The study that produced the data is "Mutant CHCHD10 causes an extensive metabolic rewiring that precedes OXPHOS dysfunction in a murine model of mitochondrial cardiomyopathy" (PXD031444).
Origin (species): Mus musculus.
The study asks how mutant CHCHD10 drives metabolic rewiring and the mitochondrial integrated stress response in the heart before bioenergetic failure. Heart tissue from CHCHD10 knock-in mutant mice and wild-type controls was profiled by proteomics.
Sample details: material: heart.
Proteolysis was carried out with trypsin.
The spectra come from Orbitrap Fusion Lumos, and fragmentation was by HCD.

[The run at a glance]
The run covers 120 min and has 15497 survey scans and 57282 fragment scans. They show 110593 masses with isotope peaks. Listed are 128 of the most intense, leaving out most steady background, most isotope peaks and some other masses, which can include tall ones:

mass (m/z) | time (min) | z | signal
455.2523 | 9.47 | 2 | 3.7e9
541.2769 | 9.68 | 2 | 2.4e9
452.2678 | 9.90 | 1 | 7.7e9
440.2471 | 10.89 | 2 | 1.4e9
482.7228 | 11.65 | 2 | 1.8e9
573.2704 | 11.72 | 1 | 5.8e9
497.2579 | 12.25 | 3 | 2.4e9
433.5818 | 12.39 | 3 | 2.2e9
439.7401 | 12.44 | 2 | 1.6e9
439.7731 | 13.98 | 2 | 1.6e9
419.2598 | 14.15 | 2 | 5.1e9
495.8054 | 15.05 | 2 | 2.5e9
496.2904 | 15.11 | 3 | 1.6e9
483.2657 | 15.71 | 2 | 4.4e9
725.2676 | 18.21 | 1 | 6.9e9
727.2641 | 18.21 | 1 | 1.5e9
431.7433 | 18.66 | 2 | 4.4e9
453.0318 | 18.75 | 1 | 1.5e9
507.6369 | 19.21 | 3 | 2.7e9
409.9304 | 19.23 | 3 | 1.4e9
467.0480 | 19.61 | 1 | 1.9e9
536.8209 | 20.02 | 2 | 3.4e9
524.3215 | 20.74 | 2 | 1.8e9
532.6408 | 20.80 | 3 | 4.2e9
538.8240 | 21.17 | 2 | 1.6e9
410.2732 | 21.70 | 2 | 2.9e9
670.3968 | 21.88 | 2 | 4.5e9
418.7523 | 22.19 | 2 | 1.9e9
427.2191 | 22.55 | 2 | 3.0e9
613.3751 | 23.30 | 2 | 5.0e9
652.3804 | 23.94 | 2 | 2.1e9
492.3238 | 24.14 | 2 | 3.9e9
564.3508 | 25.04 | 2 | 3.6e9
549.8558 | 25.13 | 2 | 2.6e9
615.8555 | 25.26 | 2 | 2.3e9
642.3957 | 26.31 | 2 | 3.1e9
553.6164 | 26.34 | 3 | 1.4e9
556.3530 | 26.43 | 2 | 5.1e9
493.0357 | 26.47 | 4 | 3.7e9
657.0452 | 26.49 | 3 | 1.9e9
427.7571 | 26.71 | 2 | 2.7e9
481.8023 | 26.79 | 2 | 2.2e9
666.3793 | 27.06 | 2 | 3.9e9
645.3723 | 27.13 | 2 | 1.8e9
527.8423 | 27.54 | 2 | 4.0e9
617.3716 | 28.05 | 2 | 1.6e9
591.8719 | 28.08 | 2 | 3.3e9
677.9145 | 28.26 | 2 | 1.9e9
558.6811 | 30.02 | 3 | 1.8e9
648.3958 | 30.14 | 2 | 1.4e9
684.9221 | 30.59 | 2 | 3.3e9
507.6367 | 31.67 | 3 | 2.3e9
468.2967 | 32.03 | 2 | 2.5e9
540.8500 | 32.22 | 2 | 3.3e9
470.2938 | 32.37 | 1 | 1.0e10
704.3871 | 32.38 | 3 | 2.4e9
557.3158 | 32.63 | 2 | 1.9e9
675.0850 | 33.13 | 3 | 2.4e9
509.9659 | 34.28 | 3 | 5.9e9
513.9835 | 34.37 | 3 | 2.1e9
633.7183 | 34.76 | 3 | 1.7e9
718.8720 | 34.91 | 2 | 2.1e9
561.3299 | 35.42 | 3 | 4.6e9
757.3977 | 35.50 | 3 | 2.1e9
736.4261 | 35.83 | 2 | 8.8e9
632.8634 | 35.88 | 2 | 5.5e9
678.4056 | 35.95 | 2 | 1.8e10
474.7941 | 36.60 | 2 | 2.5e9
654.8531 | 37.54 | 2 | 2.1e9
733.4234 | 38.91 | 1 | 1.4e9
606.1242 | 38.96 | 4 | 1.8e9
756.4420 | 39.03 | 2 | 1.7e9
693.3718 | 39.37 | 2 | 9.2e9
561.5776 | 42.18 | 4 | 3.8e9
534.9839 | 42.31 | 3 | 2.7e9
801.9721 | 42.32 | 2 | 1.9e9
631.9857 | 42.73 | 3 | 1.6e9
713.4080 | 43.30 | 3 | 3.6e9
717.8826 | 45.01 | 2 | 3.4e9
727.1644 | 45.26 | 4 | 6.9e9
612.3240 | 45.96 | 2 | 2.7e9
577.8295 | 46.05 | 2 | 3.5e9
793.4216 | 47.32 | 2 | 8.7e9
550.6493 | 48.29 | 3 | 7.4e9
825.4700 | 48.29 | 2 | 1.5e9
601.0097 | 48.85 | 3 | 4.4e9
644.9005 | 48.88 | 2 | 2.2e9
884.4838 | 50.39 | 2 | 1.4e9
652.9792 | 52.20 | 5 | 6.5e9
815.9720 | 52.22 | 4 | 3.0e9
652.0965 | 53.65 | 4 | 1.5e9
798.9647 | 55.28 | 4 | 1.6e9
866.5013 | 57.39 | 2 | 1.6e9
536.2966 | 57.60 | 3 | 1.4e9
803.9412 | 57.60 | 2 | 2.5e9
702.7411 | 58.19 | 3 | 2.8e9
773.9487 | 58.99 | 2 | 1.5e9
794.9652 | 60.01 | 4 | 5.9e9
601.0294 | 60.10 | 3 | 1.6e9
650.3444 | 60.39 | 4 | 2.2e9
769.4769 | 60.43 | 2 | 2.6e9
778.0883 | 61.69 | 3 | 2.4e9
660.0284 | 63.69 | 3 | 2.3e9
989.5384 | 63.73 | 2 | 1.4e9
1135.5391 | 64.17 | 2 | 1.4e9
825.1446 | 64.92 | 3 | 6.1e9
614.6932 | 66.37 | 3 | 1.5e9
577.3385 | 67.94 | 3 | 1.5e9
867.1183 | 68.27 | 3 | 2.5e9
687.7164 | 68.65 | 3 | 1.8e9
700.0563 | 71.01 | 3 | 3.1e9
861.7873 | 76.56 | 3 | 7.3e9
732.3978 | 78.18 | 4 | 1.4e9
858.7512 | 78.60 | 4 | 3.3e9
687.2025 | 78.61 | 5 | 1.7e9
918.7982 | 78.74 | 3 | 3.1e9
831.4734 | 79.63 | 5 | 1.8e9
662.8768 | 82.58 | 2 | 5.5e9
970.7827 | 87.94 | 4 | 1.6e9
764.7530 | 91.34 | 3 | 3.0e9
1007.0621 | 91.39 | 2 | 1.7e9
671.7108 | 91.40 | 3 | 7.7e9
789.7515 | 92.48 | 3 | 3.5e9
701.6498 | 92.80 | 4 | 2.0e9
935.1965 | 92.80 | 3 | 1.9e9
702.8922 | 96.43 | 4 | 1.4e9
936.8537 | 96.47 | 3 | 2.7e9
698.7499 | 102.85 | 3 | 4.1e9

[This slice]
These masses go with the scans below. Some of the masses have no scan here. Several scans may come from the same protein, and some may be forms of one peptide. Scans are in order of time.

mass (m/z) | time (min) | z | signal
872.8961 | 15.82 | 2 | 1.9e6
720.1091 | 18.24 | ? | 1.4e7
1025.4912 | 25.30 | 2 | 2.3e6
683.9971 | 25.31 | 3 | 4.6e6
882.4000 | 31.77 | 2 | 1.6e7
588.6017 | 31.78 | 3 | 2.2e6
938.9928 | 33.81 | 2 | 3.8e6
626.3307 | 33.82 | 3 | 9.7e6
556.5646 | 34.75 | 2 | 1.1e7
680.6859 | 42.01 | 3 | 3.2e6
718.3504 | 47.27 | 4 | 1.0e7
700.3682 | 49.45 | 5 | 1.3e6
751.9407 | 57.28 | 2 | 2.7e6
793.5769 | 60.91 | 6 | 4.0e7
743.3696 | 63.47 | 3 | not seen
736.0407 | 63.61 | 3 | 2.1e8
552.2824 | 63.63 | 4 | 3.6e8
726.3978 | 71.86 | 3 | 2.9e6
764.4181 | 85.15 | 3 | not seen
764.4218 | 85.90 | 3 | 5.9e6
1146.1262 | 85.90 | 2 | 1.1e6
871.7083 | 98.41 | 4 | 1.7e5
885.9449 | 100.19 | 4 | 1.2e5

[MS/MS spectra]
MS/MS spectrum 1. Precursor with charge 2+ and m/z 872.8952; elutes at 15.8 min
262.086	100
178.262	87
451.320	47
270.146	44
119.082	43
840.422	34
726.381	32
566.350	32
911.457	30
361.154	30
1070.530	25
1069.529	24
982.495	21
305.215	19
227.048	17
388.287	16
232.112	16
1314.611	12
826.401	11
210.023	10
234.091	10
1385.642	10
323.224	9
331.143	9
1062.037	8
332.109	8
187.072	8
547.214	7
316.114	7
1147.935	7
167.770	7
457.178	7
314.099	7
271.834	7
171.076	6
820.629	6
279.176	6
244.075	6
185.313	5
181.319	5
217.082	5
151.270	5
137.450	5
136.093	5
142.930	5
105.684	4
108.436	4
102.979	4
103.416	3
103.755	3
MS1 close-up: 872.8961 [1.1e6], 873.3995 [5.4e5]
Assignments:
ion	m/z
y1	451.320
y2	566.350
y3	726.381
y4	840.422
y5	911.457
y6	982.495
y7	1069.529
b2	262.086
b3	361.154
b5	547.214
b2-H2O	244.075
a2	234.091
AD internal	187.072
ES internal	217.082
DES-H2O internal	314.099
ADE internal	316.114
C[Carbamidomethyl]VA internal	331.143
DES internal	332.109
intact tag	305.215
y7 isotope	1070.530
Suggested sequence: TC[Carbamidomethyl]VADESAANC[Carbamidomethyl]DK[TMTpro] 0.99
Protein: Albumin (Alb, P07724)

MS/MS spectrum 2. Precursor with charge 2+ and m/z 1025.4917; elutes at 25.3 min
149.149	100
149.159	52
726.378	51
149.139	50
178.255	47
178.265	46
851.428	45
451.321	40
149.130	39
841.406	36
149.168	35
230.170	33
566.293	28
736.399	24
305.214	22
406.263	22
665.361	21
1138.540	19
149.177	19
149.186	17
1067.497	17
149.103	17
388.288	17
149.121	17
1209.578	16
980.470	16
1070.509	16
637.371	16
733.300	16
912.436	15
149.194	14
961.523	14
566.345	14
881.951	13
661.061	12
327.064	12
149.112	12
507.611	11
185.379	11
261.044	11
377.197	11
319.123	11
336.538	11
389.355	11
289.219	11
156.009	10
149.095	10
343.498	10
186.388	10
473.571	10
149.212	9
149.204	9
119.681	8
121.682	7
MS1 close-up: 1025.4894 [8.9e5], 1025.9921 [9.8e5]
Compared with scan 1, the neutral mass is about 305.19 Da heavier. Shared peaks include scan 1's y1, y2 and y3.
Assignments:
ion	m/z
y1	451.321
y2	566.345
y3	726.378
y4	841.406
y5	912.436
y7	1070.509
b1	406.263
b2	566.293
b3	665.361
b4	736.399
b5	851.428
b6	980.470
b7	1067.497
b8	1138.540
b9	1209.578
a3	637.371
intact tag	305.214
Suggested sequence: [TMTpro]-TC[Carbamidomethyl]VADESAAN[Deamidated]C[Carbamidomethyl]DK[TMTpro] 0.99
Protein: Albumin (Alb, P07724)

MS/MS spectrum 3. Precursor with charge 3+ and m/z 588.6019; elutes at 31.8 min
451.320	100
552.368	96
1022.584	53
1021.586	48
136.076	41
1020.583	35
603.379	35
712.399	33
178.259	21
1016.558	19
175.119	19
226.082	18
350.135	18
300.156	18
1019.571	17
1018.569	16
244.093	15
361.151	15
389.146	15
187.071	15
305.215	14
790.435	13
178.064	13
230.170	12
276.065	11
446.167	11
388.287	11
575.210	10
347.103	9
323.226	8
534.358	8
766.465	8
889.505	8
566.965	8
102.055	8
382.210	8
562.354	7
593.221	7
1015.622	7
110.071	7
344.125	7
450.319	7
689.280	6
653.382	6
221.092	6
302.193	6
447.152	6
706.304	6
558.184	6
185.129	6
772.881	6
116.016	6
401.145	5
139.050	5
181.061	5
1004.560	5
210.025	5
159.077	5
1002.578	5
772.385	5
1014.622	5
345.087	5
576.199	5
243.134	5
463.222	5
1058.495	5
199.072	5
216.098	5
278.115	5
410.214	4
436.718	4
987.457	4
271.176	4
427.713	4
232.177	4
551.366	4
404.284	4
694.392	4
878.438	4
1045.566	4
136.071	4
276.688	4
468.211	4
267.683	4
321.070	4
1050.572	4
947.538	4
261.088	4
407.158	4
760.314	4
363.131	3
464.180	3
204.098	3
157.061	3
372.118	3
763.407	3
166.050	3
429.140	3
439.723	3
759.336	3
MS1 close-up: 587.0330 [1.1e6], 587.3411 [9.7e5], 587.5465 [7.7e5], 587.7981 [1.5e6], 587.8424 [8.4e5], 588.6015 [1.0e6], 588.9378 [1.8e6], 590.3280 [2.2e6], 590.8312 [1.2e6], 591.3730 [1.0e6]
Assignments:
ion	m/z
y1	451.320
y2	552.368
y2(2+)	276.688
y3	712.399
y4(2+)	436.718
y5	987.457
y6	1058.495
b2	244.093
b3	407.158
b4	464.180
b5	593.221
b6	706.304
y2-H2O	534.358
y2-H2O(2+)	267.683
y3-H2O	694.392
y4-H2O(2+)	427.713
b2-H2O	226.082
b3-H2O	389.146
b4-H2O	446.167
b4-NH3	447.152
b5-H2O	575.210
b5-NH3	576.199
b6-NH3	689.280
b7-H2O	759.336
b7-NH3	760.314
a1	102.055
a2	216.098
GEL internal	300.156
ADC[Carbamidomethyl] internal	347.103
YGE internal	350.135
YGEL internal	463.222
immonium Y	136.076
intact tag	305.215
Suggested sequence: ENYGELADC[Carbamidomethyl]C[Carbamidomethyl]TK[TMTpro] 0.99
Protein: Albumin (Alb, P07724)

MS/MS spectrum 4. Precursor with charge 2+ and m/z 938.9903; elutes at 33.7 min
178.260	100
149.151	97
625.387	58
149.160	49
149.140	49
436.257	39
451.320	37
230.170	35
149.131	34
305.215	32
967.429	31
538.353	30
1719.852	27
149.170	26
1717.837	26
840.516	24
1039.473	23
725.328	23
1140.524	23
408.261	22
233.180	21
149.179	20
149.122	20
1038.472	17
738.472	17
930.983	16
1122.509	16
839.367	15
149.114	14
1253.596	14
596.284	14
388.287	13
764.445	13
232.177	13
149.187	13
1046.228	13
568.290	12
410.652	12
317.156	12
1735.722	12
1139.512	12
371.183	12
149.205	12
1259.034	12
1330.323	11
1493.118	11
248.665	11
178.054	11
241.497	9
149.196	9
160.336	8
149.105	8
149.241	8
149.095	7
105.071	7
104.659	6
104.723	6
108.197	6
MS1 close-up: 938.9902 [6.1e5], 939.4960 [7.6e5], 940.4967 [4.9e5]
Assignments:
ion	m/z
y1	451.320
y2	538.353
y3	625.387
y4	738.472
b1	436.257
b2	596.284
b3	725.328
b4	839.367
b5	967.429
b6	1038.472
b7	1139.512
b7-NH3	1122.509
a1	408.261
a2	568.290
intact tag	305.215
Suggested sequence: [TMTpro]-MC[Carbamidomethyl]ENQATISSK[TMTpro] 0.99
Protein: Albumin (Alb, P07724)

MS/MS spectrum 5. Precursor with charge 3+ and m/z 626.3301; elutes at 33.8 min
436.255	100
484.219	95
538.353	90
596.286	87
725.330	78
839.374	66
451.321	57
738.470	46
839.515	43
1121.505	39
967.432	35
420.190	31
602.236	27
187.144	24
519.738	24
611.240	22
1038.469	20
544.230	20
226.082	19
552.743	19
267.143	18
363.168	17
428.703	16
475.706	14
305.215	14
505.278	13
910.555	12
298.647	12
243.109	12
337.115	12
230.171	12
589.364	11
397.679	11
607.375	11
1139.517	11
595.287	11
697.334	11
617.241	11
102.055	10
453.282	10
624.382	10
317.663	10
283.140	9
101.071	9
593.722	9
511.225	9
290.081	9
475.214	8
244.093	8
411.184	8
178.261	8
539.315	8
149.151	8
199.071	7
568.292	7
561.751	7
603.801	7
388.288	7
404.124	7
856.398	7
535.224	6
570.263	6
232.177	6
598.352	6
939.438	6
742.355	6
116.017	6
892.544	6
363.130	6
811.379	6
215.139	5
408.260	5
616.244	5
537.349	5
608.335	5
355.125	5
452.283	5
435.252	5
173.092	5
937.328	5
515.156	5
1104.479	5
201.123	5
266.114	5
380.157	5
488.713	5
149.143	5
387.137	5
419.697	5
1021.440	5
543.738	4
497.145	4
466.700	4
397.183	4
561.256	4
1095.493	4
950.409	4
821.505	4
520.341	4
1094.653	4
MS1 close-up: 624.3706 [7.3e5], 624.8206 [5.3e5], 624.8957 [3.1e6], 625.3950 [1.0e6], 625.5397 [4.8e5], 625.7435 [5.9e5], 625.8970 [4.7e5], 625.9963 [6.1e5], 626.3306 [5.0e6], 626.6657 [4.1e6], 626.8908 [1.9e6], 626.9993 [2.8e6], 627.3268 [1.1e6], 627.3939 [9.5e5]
The same neutral mass as scan 4, at another charge and at about the same time. Shared peaks include that scan's b3, b4, b5, b6, b7, y1, y2 and y4.
Assignments:
ion	m/z
y1	451.321
y2	538.353
y4	738.470
y5	839.515
y6	910.555
b1	436.255
b2	596.286
b3	725.330
b4	839.374
b5	967.432
b6	1038.469
b7	1139.517
y2-H2O	520.341
y3-H2O	607.375
y5-H2O	821.505
y6-H2O	892.544
b5-NH3	950.409
b6-NH3	1021.440
b7-H2O	1121.505
a1	408.260
a2	568.292
a3	697.334
a4	811.379
a5	939.438
AT internal	173.092
TI-CO internal	187.144
IS internal	201.123
TI internal	215.139
EN-H2O internal	226.082
NQ internal	243.109
EN internal	244.093
C[Carbamidomethyl]E internal	290.081
C[Carbamidomethyl]EN internal	404.124
immonium Q	101.071
immonium E	102.055
intact tag	305.215
Suggested sequence: [TMTpro]-MC[Carbamidomethyl]ENQATISSK[TMTpro] 0.99
Protein: Albumin (Alb, P07724)

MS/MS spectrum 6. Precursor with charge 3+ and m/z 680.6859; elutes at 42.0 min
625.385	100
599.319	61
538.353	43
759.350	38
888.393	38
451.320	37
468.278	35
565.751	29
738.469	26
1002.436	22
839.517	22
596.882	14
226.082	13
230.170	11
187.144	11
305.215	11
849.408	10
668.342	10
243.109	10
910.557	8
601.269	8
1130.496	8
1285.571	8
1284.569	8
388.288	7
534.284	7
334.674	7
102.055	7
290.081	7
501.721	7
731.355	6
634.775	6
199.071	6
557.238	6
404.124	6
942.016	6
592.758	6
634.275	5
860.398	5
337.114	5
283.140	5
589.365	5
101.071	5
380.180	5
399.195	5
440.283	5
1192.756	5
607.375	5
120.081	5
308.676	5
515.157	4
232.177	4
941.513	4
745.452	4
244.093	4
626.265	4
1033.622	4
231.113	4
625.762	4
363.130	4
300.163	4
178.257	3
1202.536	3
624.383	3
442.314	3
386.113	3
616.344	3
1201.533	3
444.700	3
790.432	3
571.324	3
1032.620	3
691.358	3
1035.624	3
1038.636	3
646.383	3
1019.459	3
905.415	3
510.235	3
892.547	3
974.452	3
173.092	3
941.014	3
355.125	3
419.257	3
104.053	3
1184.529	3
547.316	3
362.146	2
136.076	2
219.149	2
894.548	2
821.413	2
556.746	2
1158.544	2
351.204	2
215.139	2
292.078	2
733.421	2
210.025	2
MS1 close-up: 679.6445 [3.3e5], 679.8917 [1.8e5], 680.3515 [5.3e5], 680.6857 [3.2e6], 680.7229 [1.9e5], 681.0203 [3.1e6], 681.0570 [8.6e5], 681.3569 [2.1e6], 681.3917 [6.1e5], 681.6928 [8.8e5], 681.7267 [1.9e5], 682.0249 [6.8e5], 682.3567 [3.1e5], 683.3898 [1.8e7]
Compared with scan 5, this peptide measures about 163.07 Da heavier. Shared peaks include that scan's y1, y2, y4, y5 and y6. Shifted by that mass: scan 5's b1 to 599.319 (b2 here), b2 to 759.350 (b3 here), b3 to 888.393 (b4 here), b4 to 1002.436 (b5 here), b5 to 1130.496 (b6 here).
Assignments:
ion	m/z
y1	451.320
y2	538.353
y3	625.385
y4	738.469
y5	839.517
y6	910.557
b1	468.278
b2	599.319
b3	759.350
b4	888.393
b5	1002.436
b6	1130.496
b7	1201.533
y3-H2O	607.375
y6-H2O	892.547
b8-H2O	1284.569
a1	440.283
a2	571.324
a3	731.355
a4	860.398
AT internal	173.092
TI-CO internal	187.144
TI internal	215.139
EN-H2O internal	226.082
NQ internal	243.109
EN internal	244.093
C[Carbamidomethyl]E internal	290.081
MC[Carbamidomethyl] internal	292.078
C[Carbamidomethyl]EN-H2O internal	386.113
C[Carbamidomethyl]EN internal	404.124
immonium Q	101.071
immonium E	102.055
immonium M	104.053
immonium Y	136.076
intact tag	305.215
b7 isotope	1202.536
b8-H2O isotope	1285.571
Suggested sequence: [TMTpro]-YMC[Carbamidomethyl]ENQATISSK[TMTpro] 0.99
Protein: Albumin (Alb, P07724)

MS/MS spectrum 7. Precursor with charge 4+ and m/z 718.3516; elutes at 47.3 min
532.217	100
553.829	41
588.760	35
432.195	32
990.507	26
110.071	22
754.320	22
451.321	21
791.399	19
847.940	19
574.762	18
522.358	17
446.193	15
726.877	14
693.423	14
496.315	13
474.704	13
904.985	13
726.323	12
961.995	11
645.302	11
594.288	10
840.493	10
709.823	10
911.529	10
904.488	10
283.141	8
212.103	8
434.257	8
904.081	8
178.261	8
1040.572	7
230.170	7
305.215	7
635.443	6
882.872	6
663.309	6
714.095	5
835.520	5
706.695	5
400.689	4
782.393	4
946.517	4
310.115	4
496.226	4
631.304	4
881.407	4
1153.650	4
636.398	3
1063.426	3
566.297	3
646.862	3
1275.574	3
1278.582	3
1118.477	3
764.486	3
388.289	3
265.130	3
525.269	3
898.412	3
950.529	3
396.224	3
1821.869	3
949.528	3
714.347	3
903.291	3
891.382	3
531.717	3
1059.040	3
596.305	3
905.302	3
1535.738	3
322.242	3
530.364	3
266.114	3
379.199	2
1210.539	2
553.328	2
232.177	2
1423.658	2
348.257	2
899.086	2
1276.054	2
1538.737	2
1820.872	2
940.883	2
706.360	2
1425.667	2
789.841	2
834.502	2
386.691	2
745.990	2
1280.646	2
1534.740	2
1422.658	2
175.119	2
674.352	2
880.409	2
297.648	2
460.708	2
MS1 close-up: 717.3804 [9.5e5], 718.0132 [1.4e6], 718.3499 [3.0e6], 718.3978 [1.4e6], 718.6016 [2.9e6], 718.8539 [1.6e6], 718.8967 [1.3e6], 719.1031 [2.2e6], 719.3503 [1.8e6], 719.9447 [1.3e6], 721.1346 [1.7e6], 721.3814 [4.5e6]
Assignments:
ion	m/z
y1	451.321
y2	522.358
y3	635.443
y4	764.486
y5	835.520
y6(2+)	496.315
y7(2+)	553.829
y9(2+)	646.862
y10(2+)	726.877
y11(2+)	791.399
y12(2+)	847.940
y13(2+)	904.488
y14(2+)	961.995
y15(2+)	990.507
y16(2+)	1059.040
y16(3+)	706.360
b1	434.257
b2	594.288
b3	754.320
b4	891.382
b4(2+)	446.193
b5(2+)	474.704
b6	1063.426
b6(2+)	532.217
b7(2+)	588.760
b8(2+)	645.302
b9(2+)	709.823
b10(2+)	789.841
b12(2+)	882.872
b16(2+)	1118.477
b16(3+)	745.990
b18(2+)	1210.539
y11-H2O(2+)	782.393
a2	566.297
a3	726.323
precursor-NH3(4+)	714.095
HGD internal	310.115
immonium H	110.071
intact tag	305.215
y16(3+) isotope	706.695
precursor-NH3(4+) isotope	714.347
y13(2+) isotope	904.985
Suggested sequence: [TMTpro]-EC[Carbamidomethyl]C[Carbamidomethyl]HGDLLEC[Carbamidomethyl]ADDRAELAK[TMTpro] 0.99
Protein: Albumin (Alb, P07724)

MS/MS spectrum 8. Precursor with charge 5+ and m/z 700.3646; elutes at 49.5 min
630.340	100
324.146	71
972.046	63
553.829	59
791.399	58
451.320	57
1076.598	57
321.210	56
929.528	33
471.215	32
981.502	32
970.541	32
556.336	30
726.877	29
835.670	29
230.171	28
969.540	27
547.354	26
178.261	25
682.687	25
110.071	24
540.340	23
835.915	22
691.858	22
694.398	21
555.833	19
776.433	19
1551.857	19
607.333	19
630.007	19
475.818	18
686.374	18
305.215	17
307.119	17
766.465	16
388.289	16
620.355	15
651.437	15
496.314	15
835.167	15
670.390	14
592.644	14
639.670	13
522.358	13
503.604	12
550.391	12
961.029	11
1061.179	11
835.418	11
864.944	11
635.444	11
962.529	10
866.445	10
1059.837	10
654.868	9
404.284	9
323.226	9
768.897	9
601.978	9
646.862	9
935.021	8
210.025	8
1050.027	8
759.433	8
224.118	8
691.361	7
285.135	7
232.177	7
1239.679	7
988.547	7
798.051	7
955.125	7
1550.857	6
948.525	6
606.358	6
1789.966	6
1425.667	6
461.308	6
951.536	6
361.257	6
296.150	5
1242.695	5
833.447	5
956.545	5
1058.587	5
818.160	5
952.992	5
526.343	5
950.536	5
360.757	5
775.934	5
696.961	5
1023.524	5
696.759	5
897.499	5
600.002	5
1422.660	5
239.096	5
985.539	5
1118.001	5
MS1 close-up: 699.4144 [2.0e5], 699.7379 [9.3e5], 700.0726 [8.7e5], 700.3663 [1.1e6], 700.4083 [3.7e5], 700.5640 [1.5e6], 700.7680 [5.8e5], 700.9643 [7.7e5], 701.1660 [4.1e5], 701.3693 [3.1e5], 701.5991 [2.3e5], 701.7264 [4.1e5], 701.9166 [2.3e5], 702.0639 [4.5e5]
Assignments: nothing assigned
Suggested sequence: no reliable match

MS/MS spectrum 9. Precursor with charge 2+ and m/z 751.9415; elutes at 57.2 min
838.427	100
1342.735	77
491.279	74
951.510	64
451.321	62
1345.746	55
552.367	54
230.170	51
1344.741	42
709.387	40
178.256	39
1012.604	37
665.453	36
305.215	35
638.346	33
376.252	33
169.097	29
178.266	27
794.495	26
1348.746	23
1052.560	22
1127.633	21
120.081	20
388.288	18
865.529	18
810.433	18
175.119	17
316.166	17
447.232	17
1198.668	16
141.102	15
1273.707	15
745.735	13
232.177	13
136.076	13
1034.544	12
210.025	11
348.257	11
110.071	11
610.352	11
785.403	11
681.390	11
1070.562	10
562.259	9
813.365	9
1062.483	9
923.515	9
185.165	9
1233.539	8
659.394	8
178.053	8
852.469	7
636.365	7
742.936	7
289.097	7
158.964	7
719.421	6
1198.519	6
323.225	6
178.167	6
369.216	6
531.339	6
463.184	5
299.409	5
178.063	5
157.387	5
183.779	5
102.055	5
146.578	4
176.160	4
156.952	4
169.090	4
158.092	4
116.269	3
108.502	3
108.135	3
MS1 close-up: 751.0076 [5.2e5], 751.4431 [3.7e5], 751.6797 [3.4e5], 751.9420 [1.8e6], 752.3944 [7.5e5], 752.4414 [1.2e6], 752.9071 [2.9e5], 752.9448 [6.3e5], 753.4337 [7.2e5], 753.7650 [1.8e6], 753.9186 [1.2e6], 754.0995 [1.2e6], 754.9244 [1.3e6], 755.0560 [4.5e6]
Assignments:
ion	m/z
y1	451.321
y2	552.367
y3	665.453
y4	794.495
y5	865.529
y6	1012.604
y7	1127.633
b1	376.252
b2	491.279
b3	638.346
b4	709.387
b5	838.427
b6	951.510
b7	1052.560
b7-H2O	1034.544
a1	348.257
a3	610.352
a4	681.390
a5	810.433
a6	923.515
precursor-H2O(2+)	742.936
DFAE internal	463.184
immonium E	102.055
immonium F	120.081
intact tag	305.215
Suggested sequence: [TMTpro]-ADFAEITK[TMTpro] 0.99
Protein: Albumin (Alb, P07724)

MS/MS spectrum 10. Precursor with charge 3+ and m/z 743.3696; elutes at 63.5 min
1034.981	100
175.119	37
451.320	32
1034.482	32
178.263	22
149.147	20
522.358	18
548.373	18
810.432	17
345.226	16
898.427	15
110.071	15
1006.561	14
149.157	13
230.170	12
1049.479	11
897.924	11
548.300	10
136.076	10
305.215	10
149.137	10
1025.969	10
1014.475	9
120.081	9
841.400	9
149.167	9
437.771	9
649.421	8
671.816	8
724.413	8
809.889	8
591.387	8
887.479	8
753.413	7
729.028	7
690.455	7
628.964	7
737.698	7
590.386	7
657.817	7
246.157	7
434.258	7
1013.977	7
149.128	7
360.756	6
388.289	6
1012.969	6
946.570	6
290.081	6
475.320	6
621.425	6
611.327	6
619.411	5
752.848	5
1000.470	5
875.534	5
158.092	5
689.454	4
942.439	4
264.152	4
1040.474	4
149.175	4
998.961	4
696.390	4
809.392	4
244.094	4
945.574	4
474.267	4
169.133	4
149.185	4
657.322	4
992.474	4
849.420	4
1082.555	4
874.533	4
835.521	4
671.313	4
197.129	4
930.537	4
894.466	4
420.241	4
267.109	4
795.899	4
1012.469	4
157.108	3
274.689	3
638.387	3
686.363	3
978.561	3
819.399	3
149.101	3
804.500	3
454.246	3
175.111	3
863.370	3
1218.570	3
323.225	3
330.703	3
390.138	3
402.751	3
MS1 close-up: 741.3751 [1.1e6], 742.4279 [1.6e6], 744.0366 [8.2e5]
Assignments: nothing assigned
Suggested sequence: unidentified

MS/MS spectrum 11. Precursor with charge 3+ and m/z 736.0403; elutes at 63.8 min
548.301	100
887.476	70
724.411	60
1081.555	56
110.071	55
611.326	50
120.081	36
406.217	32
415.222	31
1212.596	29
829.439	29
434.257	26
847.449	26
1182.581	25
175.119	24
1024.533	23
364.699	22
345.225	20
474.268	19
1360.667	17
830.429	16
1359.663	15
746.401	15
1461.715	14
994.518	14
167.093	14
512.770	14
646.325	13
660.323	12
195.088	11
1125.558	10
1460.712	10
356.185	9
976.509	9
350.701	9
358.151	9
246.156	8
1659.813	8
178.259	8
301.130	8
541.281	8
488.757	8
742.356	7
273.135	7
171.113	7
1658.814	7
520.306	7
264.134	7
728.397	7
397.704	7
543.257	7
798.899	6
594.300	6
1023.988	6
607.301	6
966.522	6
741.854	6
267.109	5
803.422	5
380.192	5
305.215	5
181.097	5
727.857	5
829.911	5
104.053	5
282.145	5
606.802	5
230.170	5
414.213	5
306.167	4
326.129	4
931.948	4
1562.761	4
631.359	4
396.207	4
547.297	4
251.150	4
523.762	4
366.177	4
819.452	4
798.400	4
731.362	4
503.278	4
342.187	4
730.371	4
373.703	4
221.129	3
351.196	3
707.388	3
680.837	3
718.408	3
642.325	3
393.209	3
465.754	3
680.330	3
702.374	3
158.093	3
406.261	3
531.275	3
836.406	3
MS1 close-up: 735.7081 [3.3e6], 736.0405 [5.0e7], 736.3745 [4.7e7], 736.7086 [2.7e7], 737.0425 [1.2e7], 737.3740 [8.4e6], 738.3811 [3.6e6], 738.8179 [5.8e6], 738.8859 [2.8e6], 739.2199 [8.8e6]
Assignments:
ion	m/z
y1	175.119
y2	246.156
y3	345.225
y4	474.268
y5	611.326
y5(2+)	306.167
y6	724.411
y7	887.476
y8	1024.533
y8(2+)	512.770
y9	1081.555
y9(2+)	541.281
y10	1212.596
y10(2+)	606.802
y11	1359.663
y11(2+)	680.330
y12	1460.712
y14	1658.814
y14(2+)	829.911
b1	434.257
b2	548.301
b4	746.401
b5	847.449
b6	994.518
b7	1125.558
b8	1182.581
b9(2+)	660.323
b10(2+)	741.854
b11(2+)	798.400
y1-NH3	158.093
y5-NH3	594.300
y6-NH3	707.388
b2-NH3	531.275
b4-H2O	728.397
b5-H2O	829.439
b5-NH3	830.429
b6-H2O	976.509
a1	406.261
a2	520.306
a4	718.408
a5	819.452
a6	966.522
precursor-NH3(3+)	730.371
GH-CO internal	167.093
VA internal	171.113
GH internal	195.088
LH internal	251.150
HE internal	267.109
HY-CO internal	273.135
HY internal	301.130
MGH internal	326.129
GHY internal	358.151
HEV internal	366.177
LHE internal	380.192
HYL internal	414.213
YLHE internal	543.257
immonium M	104.053
immonium H	110.071
immonium F	120.081
intact tag	305.215
y10(2+) isotope	607.301
y11(2+) isotope	680.837
b10(2+) isotope	742.356
b11(2+) isotope	798.899
y11 isotope	1360.667
y12 isotope	1461.715
y14 isotope	1659.813
Suggested sequence: [TMTpro]-ENPTTFMGHYLHEVAR 0.99
Protein: Albumin (Alb, P07724)

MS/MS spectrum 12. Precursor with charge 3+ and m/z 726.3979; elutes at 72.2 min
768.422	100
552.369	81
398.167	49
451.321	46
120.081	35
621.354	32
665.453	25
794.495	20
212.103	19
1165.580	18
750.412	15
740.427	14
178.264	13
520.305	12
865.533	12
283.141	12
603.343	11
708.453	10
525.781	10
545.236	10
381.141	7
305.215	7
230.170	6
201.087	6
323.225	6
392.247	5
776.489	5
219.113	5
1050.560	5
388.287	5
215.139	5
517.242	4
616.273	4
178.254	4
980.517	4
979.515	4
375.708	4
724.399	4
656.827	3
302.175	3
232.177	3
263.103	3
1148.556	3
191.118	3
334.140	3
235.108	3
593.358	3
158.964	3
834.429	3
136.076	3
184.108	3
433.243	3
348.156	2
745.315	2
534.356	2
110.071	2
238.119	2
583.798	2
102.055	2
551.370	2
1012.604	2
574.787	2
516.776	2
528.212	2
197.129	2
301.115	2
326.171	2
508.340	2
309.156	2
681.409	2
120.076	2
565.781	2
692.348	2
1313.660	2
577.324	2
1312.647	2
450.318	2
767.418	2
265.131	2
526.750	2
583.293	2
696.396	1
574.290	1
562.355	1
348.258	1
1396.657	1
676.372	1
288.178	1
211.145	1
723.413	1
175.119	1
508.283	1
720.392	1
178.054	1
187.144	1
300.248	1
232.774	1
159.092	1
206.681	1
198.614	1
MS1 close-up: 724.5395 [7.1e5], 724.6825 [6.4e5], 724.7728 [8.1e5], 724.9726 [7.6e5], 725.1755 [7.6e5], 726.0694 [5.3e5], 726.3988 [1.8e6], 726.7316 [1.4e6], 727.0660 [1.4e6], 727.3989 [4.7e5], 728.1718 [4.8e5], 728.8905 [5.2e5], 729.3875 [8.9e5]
Compared with scan 9, this peptide measures about 674.30 Da heavier. Shared peaks include scan 9's y1, y2, y3, y4, y5 and y6. Shifted by that mass: that scan's b1 to 1050.560 (b7 here), b2 to 1165.580 (b8 here), b3 to 1312.647 (b9 here).
Assignments:
ion	m/z
y1	451.321
y2	552.369
y3	665.453
y4	794.495
y5	865.533
y6	1012.604
b1	392.247
b2	520.305
b3	621.354
b4	768.422
b6	979.515
b7	1050.560
b8	1165.580
b9	1312.647
y2-H2O	534.356
y4-H2O	776.489
b3-H2O	603.343
b4-H2O	750.412
b8-NH3	1148.556
a3	593.358
a4	740.427
precursor-H2O(3+)	720.392
PN-CO internal	184.108
IT-CO internal	187.144
FA-CO internal	191.118
IT-H2O internal	197.129
AE internal	201.087
PN internal	212.103
IT internal	215.139
FA internal	219.113
DF-CO internal	235.108
DF internal	263.103
PNA internal	283.141
NAD internal	301.115
ADF internal	334.140
FAE internal	348.156
PNAD internal	398.167
PNADF internal	545.236
PNADFA internal	616.273
immonium E	102.055
immonium F	120.081
intact tag	305.215
b6 isotope	980.517
b9 isotope	1313.660
Suggested sequence: [TMTpro]-SQTFPNADFAEITK[TMTpro] 0.99
Protein: Albumin (Alb, P07724)

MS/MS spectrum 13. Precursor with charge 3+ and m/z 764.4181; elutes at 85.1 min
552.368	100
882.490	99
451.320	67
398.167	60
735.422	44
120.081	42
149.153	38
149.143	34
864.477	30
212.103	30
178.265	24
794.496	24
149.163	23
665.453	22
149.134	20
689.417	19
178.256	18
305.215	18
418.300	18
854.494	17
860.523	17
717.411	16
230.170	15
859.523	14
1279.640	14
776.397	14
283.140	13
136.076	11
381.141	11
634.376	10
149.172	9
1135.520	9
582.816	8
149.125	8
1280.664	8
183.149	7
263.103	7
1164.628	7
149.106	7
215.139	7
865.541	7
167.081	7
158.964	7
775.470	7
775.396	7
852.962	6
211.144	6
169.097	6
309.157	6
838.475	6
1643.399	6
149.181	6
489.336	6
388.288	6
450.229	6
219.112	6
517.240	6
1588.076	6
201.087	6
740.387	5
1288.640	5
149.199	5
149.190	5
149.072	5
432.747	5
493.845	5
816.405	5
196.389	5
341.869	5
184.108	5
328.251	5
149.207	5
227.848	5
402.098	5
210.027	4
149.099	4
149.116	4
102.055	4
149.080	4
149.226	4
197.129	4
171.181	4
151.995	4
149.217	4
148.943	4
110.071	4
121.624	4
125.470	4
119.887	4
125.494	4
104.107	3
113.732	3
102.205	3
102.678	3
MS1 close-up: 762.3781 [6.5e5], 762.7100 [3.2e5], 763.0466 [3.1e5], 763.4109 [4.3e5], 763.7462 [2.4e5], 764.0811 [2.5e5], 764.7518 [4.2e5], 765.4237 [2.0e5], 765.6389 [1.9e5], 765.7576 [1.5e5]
Relative to scan 12, the neutral mass is about 114.06 Da heavier. Shared peaks include scan 12's y1, y2, y3, y4 and y5. Shifted by that mass: that scan's b2 to 634.376 (b3 here), b3 to 735.422 (b4 here), b4 to 882.490 (b5 here), b7 to 1164.628 (b8 here), b8 to 1279.640 (b9 here).
Assignments:
ion	m/z
y1	451.320
y2	552.368
y3	665.453
y4	794.496
y5	865.541
b1	418.300
b3	634.376
b4	735.422
b5	882.490
b8	1164.628
b9	1279.640
b4-H2O	717.411
b5-H2O	864.477
a5	854.494
PN-CO internal	184.108
IT-H2O internal	197.129
AE internal	201.087
PN internal	212.103
IT internal	215.139
FA internal	219.112
DF internal	263.103
PNA internal	283.140
PNAD internal	398.167
immonium E	102.055
immonium F	120.081
intact tag	305.215
Suggested sequence: [TMTpro]-LSQ[Deamidated]TFPNADFAEITK[TMTpro] 0.98
Protein: Albumin (Alb, P07724)

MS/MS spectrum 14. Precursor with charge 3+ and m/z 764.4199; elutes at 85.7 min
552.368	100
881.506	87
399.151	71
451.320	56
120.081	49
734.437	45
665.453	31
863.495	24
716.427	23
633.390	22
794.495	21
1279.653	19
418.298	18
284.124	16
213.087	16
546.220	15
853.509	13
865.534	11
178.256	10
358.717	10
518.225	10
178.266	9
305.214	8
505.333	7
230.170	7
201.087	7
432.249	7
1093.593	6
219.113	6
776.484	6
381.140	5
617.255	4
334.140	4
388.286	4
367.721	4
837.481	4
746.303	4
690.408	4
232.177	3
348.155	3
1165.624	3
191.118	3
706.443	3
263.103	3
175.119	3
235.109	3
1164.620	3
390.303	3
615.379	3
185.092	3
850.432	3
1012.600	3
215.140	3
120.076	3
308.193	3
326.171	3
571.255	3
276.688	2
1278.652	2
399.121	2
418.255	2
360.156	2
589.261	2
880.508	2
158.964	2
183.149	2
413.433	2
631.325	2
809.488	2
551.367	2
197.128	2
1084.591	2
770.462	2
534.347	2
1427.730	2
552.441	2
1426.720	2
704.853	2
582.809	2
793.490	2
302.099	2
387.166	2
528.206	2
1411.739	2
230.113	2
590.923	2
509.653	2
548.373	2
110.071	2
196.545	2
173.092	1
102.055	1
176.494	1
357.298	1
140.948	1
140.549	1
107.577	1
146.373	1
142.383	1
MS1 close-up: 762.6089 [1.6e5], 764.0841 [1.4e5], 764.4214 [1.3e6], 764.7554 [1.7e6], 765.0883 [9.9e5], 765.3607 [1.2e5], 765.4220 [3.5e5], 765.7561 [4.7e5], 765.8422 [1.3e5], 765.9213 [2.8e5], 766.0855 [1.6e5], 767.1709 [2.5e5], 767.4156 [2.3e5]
The same precursor as scan 13. A modification may sit on another residue here, which would move the fragments between the two sites. Shared peaks include scan 13's b1, b8, b9, y1, y2, y3, y4 and y5.
Assignments:
ion	m/z
y1	451.320
y2	552.368
y2(2+)	276.688
y3	665.453
y4	794.495
y5	865.534
y6	1012.600
b1	418.298
b2	505.333
b3	633.390
b4	734.437
b5	881.506
b7	1093.593
b8	1164.620
b9	1279.653
b10	1426.720
y4-H2O	776.484
b3-H2O	615.379
b4-H2O	716.427
b5-H2O	863.495
a1	390.303
a4	706.443
a5	853.509
AE-CO internal	173.092
PN[Deamidated]-CO internal	185.092
FA-CO internal	191.118
IT-H2O internal	197.128
AE internal	201.087
PN[Deamidated] internal	213.087
IT internal	215.140
FA internal	219.113
QT internal	230.113
DF-CO internal	235.109
DF internal	263.103
PN[Deamidated]A internal	284.124
N[Deamidated]AD internal	302.099
ADF internal	334.140
FAE internal	348.155
FPN[Deamidated] internal	360.156
PN[Deamidated]AD internal	399.151
PN[Deamidated]ADF internal	546.220
PN[Deamidated]ADFA internal	617.255
immonium E	102.055
immonium F	120.081
intact tag	305.214
b8 isotope	1165.624
b10 isotope	1427.730
Suggested sequence: [TMTpro]-LSQTFPN[Deamidated]ADFAEITK[TMTpro] 0.95
Protein: Albumin (Alb, P07724)

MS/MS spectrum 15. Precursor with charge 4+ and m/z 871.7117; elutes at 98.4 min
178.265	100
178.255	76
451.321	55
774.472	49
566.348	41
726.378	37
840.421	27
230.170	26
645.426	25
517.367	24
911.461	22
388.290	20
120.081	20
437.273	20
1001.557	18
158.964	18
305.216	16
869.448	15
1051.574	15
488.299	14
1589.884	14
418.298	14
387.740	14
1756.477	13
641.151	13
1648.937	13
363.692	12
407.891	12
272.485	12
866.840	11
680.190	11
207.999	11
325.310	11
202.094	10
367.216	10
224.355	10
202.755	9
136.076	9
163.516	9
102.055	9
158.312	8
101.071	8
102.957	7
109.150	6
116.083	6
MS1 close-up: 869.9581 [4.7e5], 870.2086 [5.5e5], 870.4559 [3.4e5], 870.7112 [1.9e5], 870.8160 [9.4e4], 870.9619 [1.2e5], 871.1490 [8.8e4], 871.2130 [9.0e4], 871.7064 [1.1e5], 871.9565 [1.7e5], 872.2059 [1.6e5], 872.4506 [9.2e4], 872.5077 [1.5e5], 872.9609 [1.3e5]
Relative to scan 1, the neutral mass is about 1739.04 Da heavier. Recurring here: that scan's y1, y2, y3, y4 and y5.
Assignments:
ion	m/z
y1	451.321
y2	566.348
y3	726.378
y3(2+)	363.692
y4	840.421
y5	911.461
b1	418.298
b2	517.367
b3	645.426
b4	774.472
immonium Q	101.071
immonium E	102.055
immonium F	120.081
intact tag	305.216
Suggested sequence: [TMTpro]-LVQEVTDFAK[TMTpro]TC[Carbamidomethyl]VADESAANC[Carbamidomethyl]DK[TMTpro] 0.90
Protein: Albumin (Alb, P07724)

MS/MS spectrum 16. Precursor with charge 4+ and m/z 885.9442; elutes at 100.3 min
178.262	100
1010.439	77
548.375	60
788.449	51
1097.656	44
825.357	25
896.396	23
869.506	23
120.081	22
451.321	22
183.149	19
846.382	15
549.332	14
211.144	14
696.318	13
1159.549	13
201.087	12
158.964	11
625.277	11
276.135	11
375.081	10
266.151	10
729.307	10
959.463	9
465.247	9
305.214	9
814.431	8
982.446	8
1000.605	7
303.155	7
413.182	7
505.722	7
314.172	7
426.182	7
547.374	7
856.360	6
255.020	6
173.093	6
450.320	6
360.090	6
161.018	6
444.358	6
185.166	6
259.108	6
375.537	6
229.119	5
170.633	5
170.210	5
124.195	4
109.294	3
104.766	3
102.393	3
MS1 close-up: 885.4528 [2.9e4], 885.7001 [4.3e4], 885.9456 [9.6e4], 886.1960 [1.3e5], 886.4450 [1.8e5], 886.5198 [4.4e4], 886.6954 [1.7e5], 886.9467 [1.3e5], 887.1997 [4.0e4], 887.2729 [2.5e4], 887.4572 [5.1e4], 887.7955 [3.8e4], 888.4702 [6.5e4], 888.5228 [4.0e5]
Assignments:
ion	m/z
y1	451.321
y2	548.375
y4	788.449
y6	1000.605
y7	1097.656
y7(2+)	549.332
b1	465.247
b2	625.277
b3	696.318
b4	825.357
b5	896.396
b6	1010.439
y5-H2O	869.506
a6	982.446
AE-CO internal	173.093
PL-CO internal	183.149
AE internal	201.087
PL internal	211.144
PPA internal	266.151
FQ internal	276.135
LAE internal	314.172
PPAC[Carbamidomethyl] internal	426.182
immonium F	120.081
intact tag	305.214
Suggested sequence: [TMTpro]-C[Carbamidomethyl]C[Carbamidomethyl]AEANPPAC[Carbamidomethyl]YGTVLAEFQPLVE[Dehydrated]EPK[TMTpro] 0.20; else [TMTpro]-C[Carbamidomethyl]C[Carbamidomethyl]AEANPPAC[Carbamidomethyl]YGTVLAEFQPLVEE[Dehydrated]PK[TMTpro] 0.20; else other 0.60
Protein: Albumin (Alb, P07724), if the peptide is right

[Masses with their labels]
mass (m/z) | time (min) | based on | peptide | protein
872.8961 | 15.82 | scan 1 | TC[Carbamidomethyl]VADESAANC[Carbamidomethyl]DK[TMTpro] | Alb
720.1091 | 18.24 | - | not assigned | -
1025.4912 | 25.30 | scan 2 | [TMTpro]-TC[Carbamidomethyl]VADESAAN[Deamidated]C[Carbamidomethyl]DK[TMTpro] | Alb
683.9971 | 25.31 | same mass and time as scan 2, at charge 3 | [TMTpro]-TC[Carbamidomethyl]VADESAAN[Deamidated]C[Carbamidomethyl]DK[TMTpro] | Alb
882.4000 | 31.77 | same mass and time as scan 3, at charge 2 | ENYGELADC[Carbamidomethyl]C[Carbamidomethyl]TK[TMTpro] | Alb
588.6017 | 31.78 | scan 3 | ENYGELADC[Carbamidomethyl]C[Carbamidomethyl]TK[TMTpro] | Alb
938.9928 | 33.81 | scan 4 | [TMTpro]-MC[Carbamidomethyl]ENQATISSK[TMTpro] | Alb
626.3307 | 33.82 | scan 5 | [TMTpro]-MC[Carbamidomethyl]ENQATISSK[TMTpro] | Alb
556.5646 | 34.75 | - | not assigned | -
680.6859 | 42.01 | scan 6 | [TMTpro]-YMC[Carbamidomethyl]ENQATISSK[TMTpro] | Alb
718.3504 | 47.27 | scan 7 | [TMTpro]-EC[Carbamidomethyl]C[Carbamidomethyl]HGDLLEC[Carbamidomethyl]ADDRAELAK[TMTpro] | Alb
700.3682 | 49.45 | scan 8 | not assigned | -
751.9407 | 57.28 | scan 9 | [TMTpro]-ADFAEITK[TMTpro] | Alb
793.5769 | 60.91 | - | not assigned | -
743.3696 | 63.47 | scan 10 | not assigned | -
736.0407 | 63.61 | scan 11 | [TMTpro]-ENPTTFMGHYLHEVAR | Alb
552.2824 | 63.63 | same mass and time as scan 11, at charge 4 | [TMTpro]-ENPTTFMGHYLHEVAR | Alb
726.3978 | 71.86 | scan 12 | [TMTpro]-SQTFPNADFAEITK[TMTpro] | Alb
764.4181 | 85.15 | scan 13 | [TMTpro]-LSQ[Deamidated]TFPNADFAEITK[TMTpro] | Alb
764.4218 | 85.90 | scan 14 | [TMTpro]-LSQTFPN[Deamidated]ADFAEITK[TMTpro] | Alb
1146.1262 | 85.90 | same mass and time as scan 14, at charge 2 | [TMTpro]-LSQTFPN[Deamidated]ADFAEITK[TMTpro] | Alb
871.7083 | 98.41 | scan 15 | [TMTpro]-LVQEVTDFAK[TMTpro]TC[Carbamidomethyl]VADESAANC[Carbamidomethyl]DK[TMTpro] | Alb
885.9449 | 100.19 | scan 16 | [TMTpro]-C[Carbamidomethyl]C[Carbamidomethyl]AEANPPAC[Carbamidomethyl]YGTVLAEFQPLVE[Dehydrated]EPK[TMTpro] (only a guess) | Alb, if the peptide is right

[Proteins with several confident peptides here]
- Scans 1, 2, 3, 4, 5, 6, 7, 9, 11, 12, 13, 14 and 15: 10 peptides of Albumin (Alb, P07724). These scans cover residues 66-88, 106-117, 153-168, 243-257 and 268-298 of its 608 residues. Scan 16 may belong here too.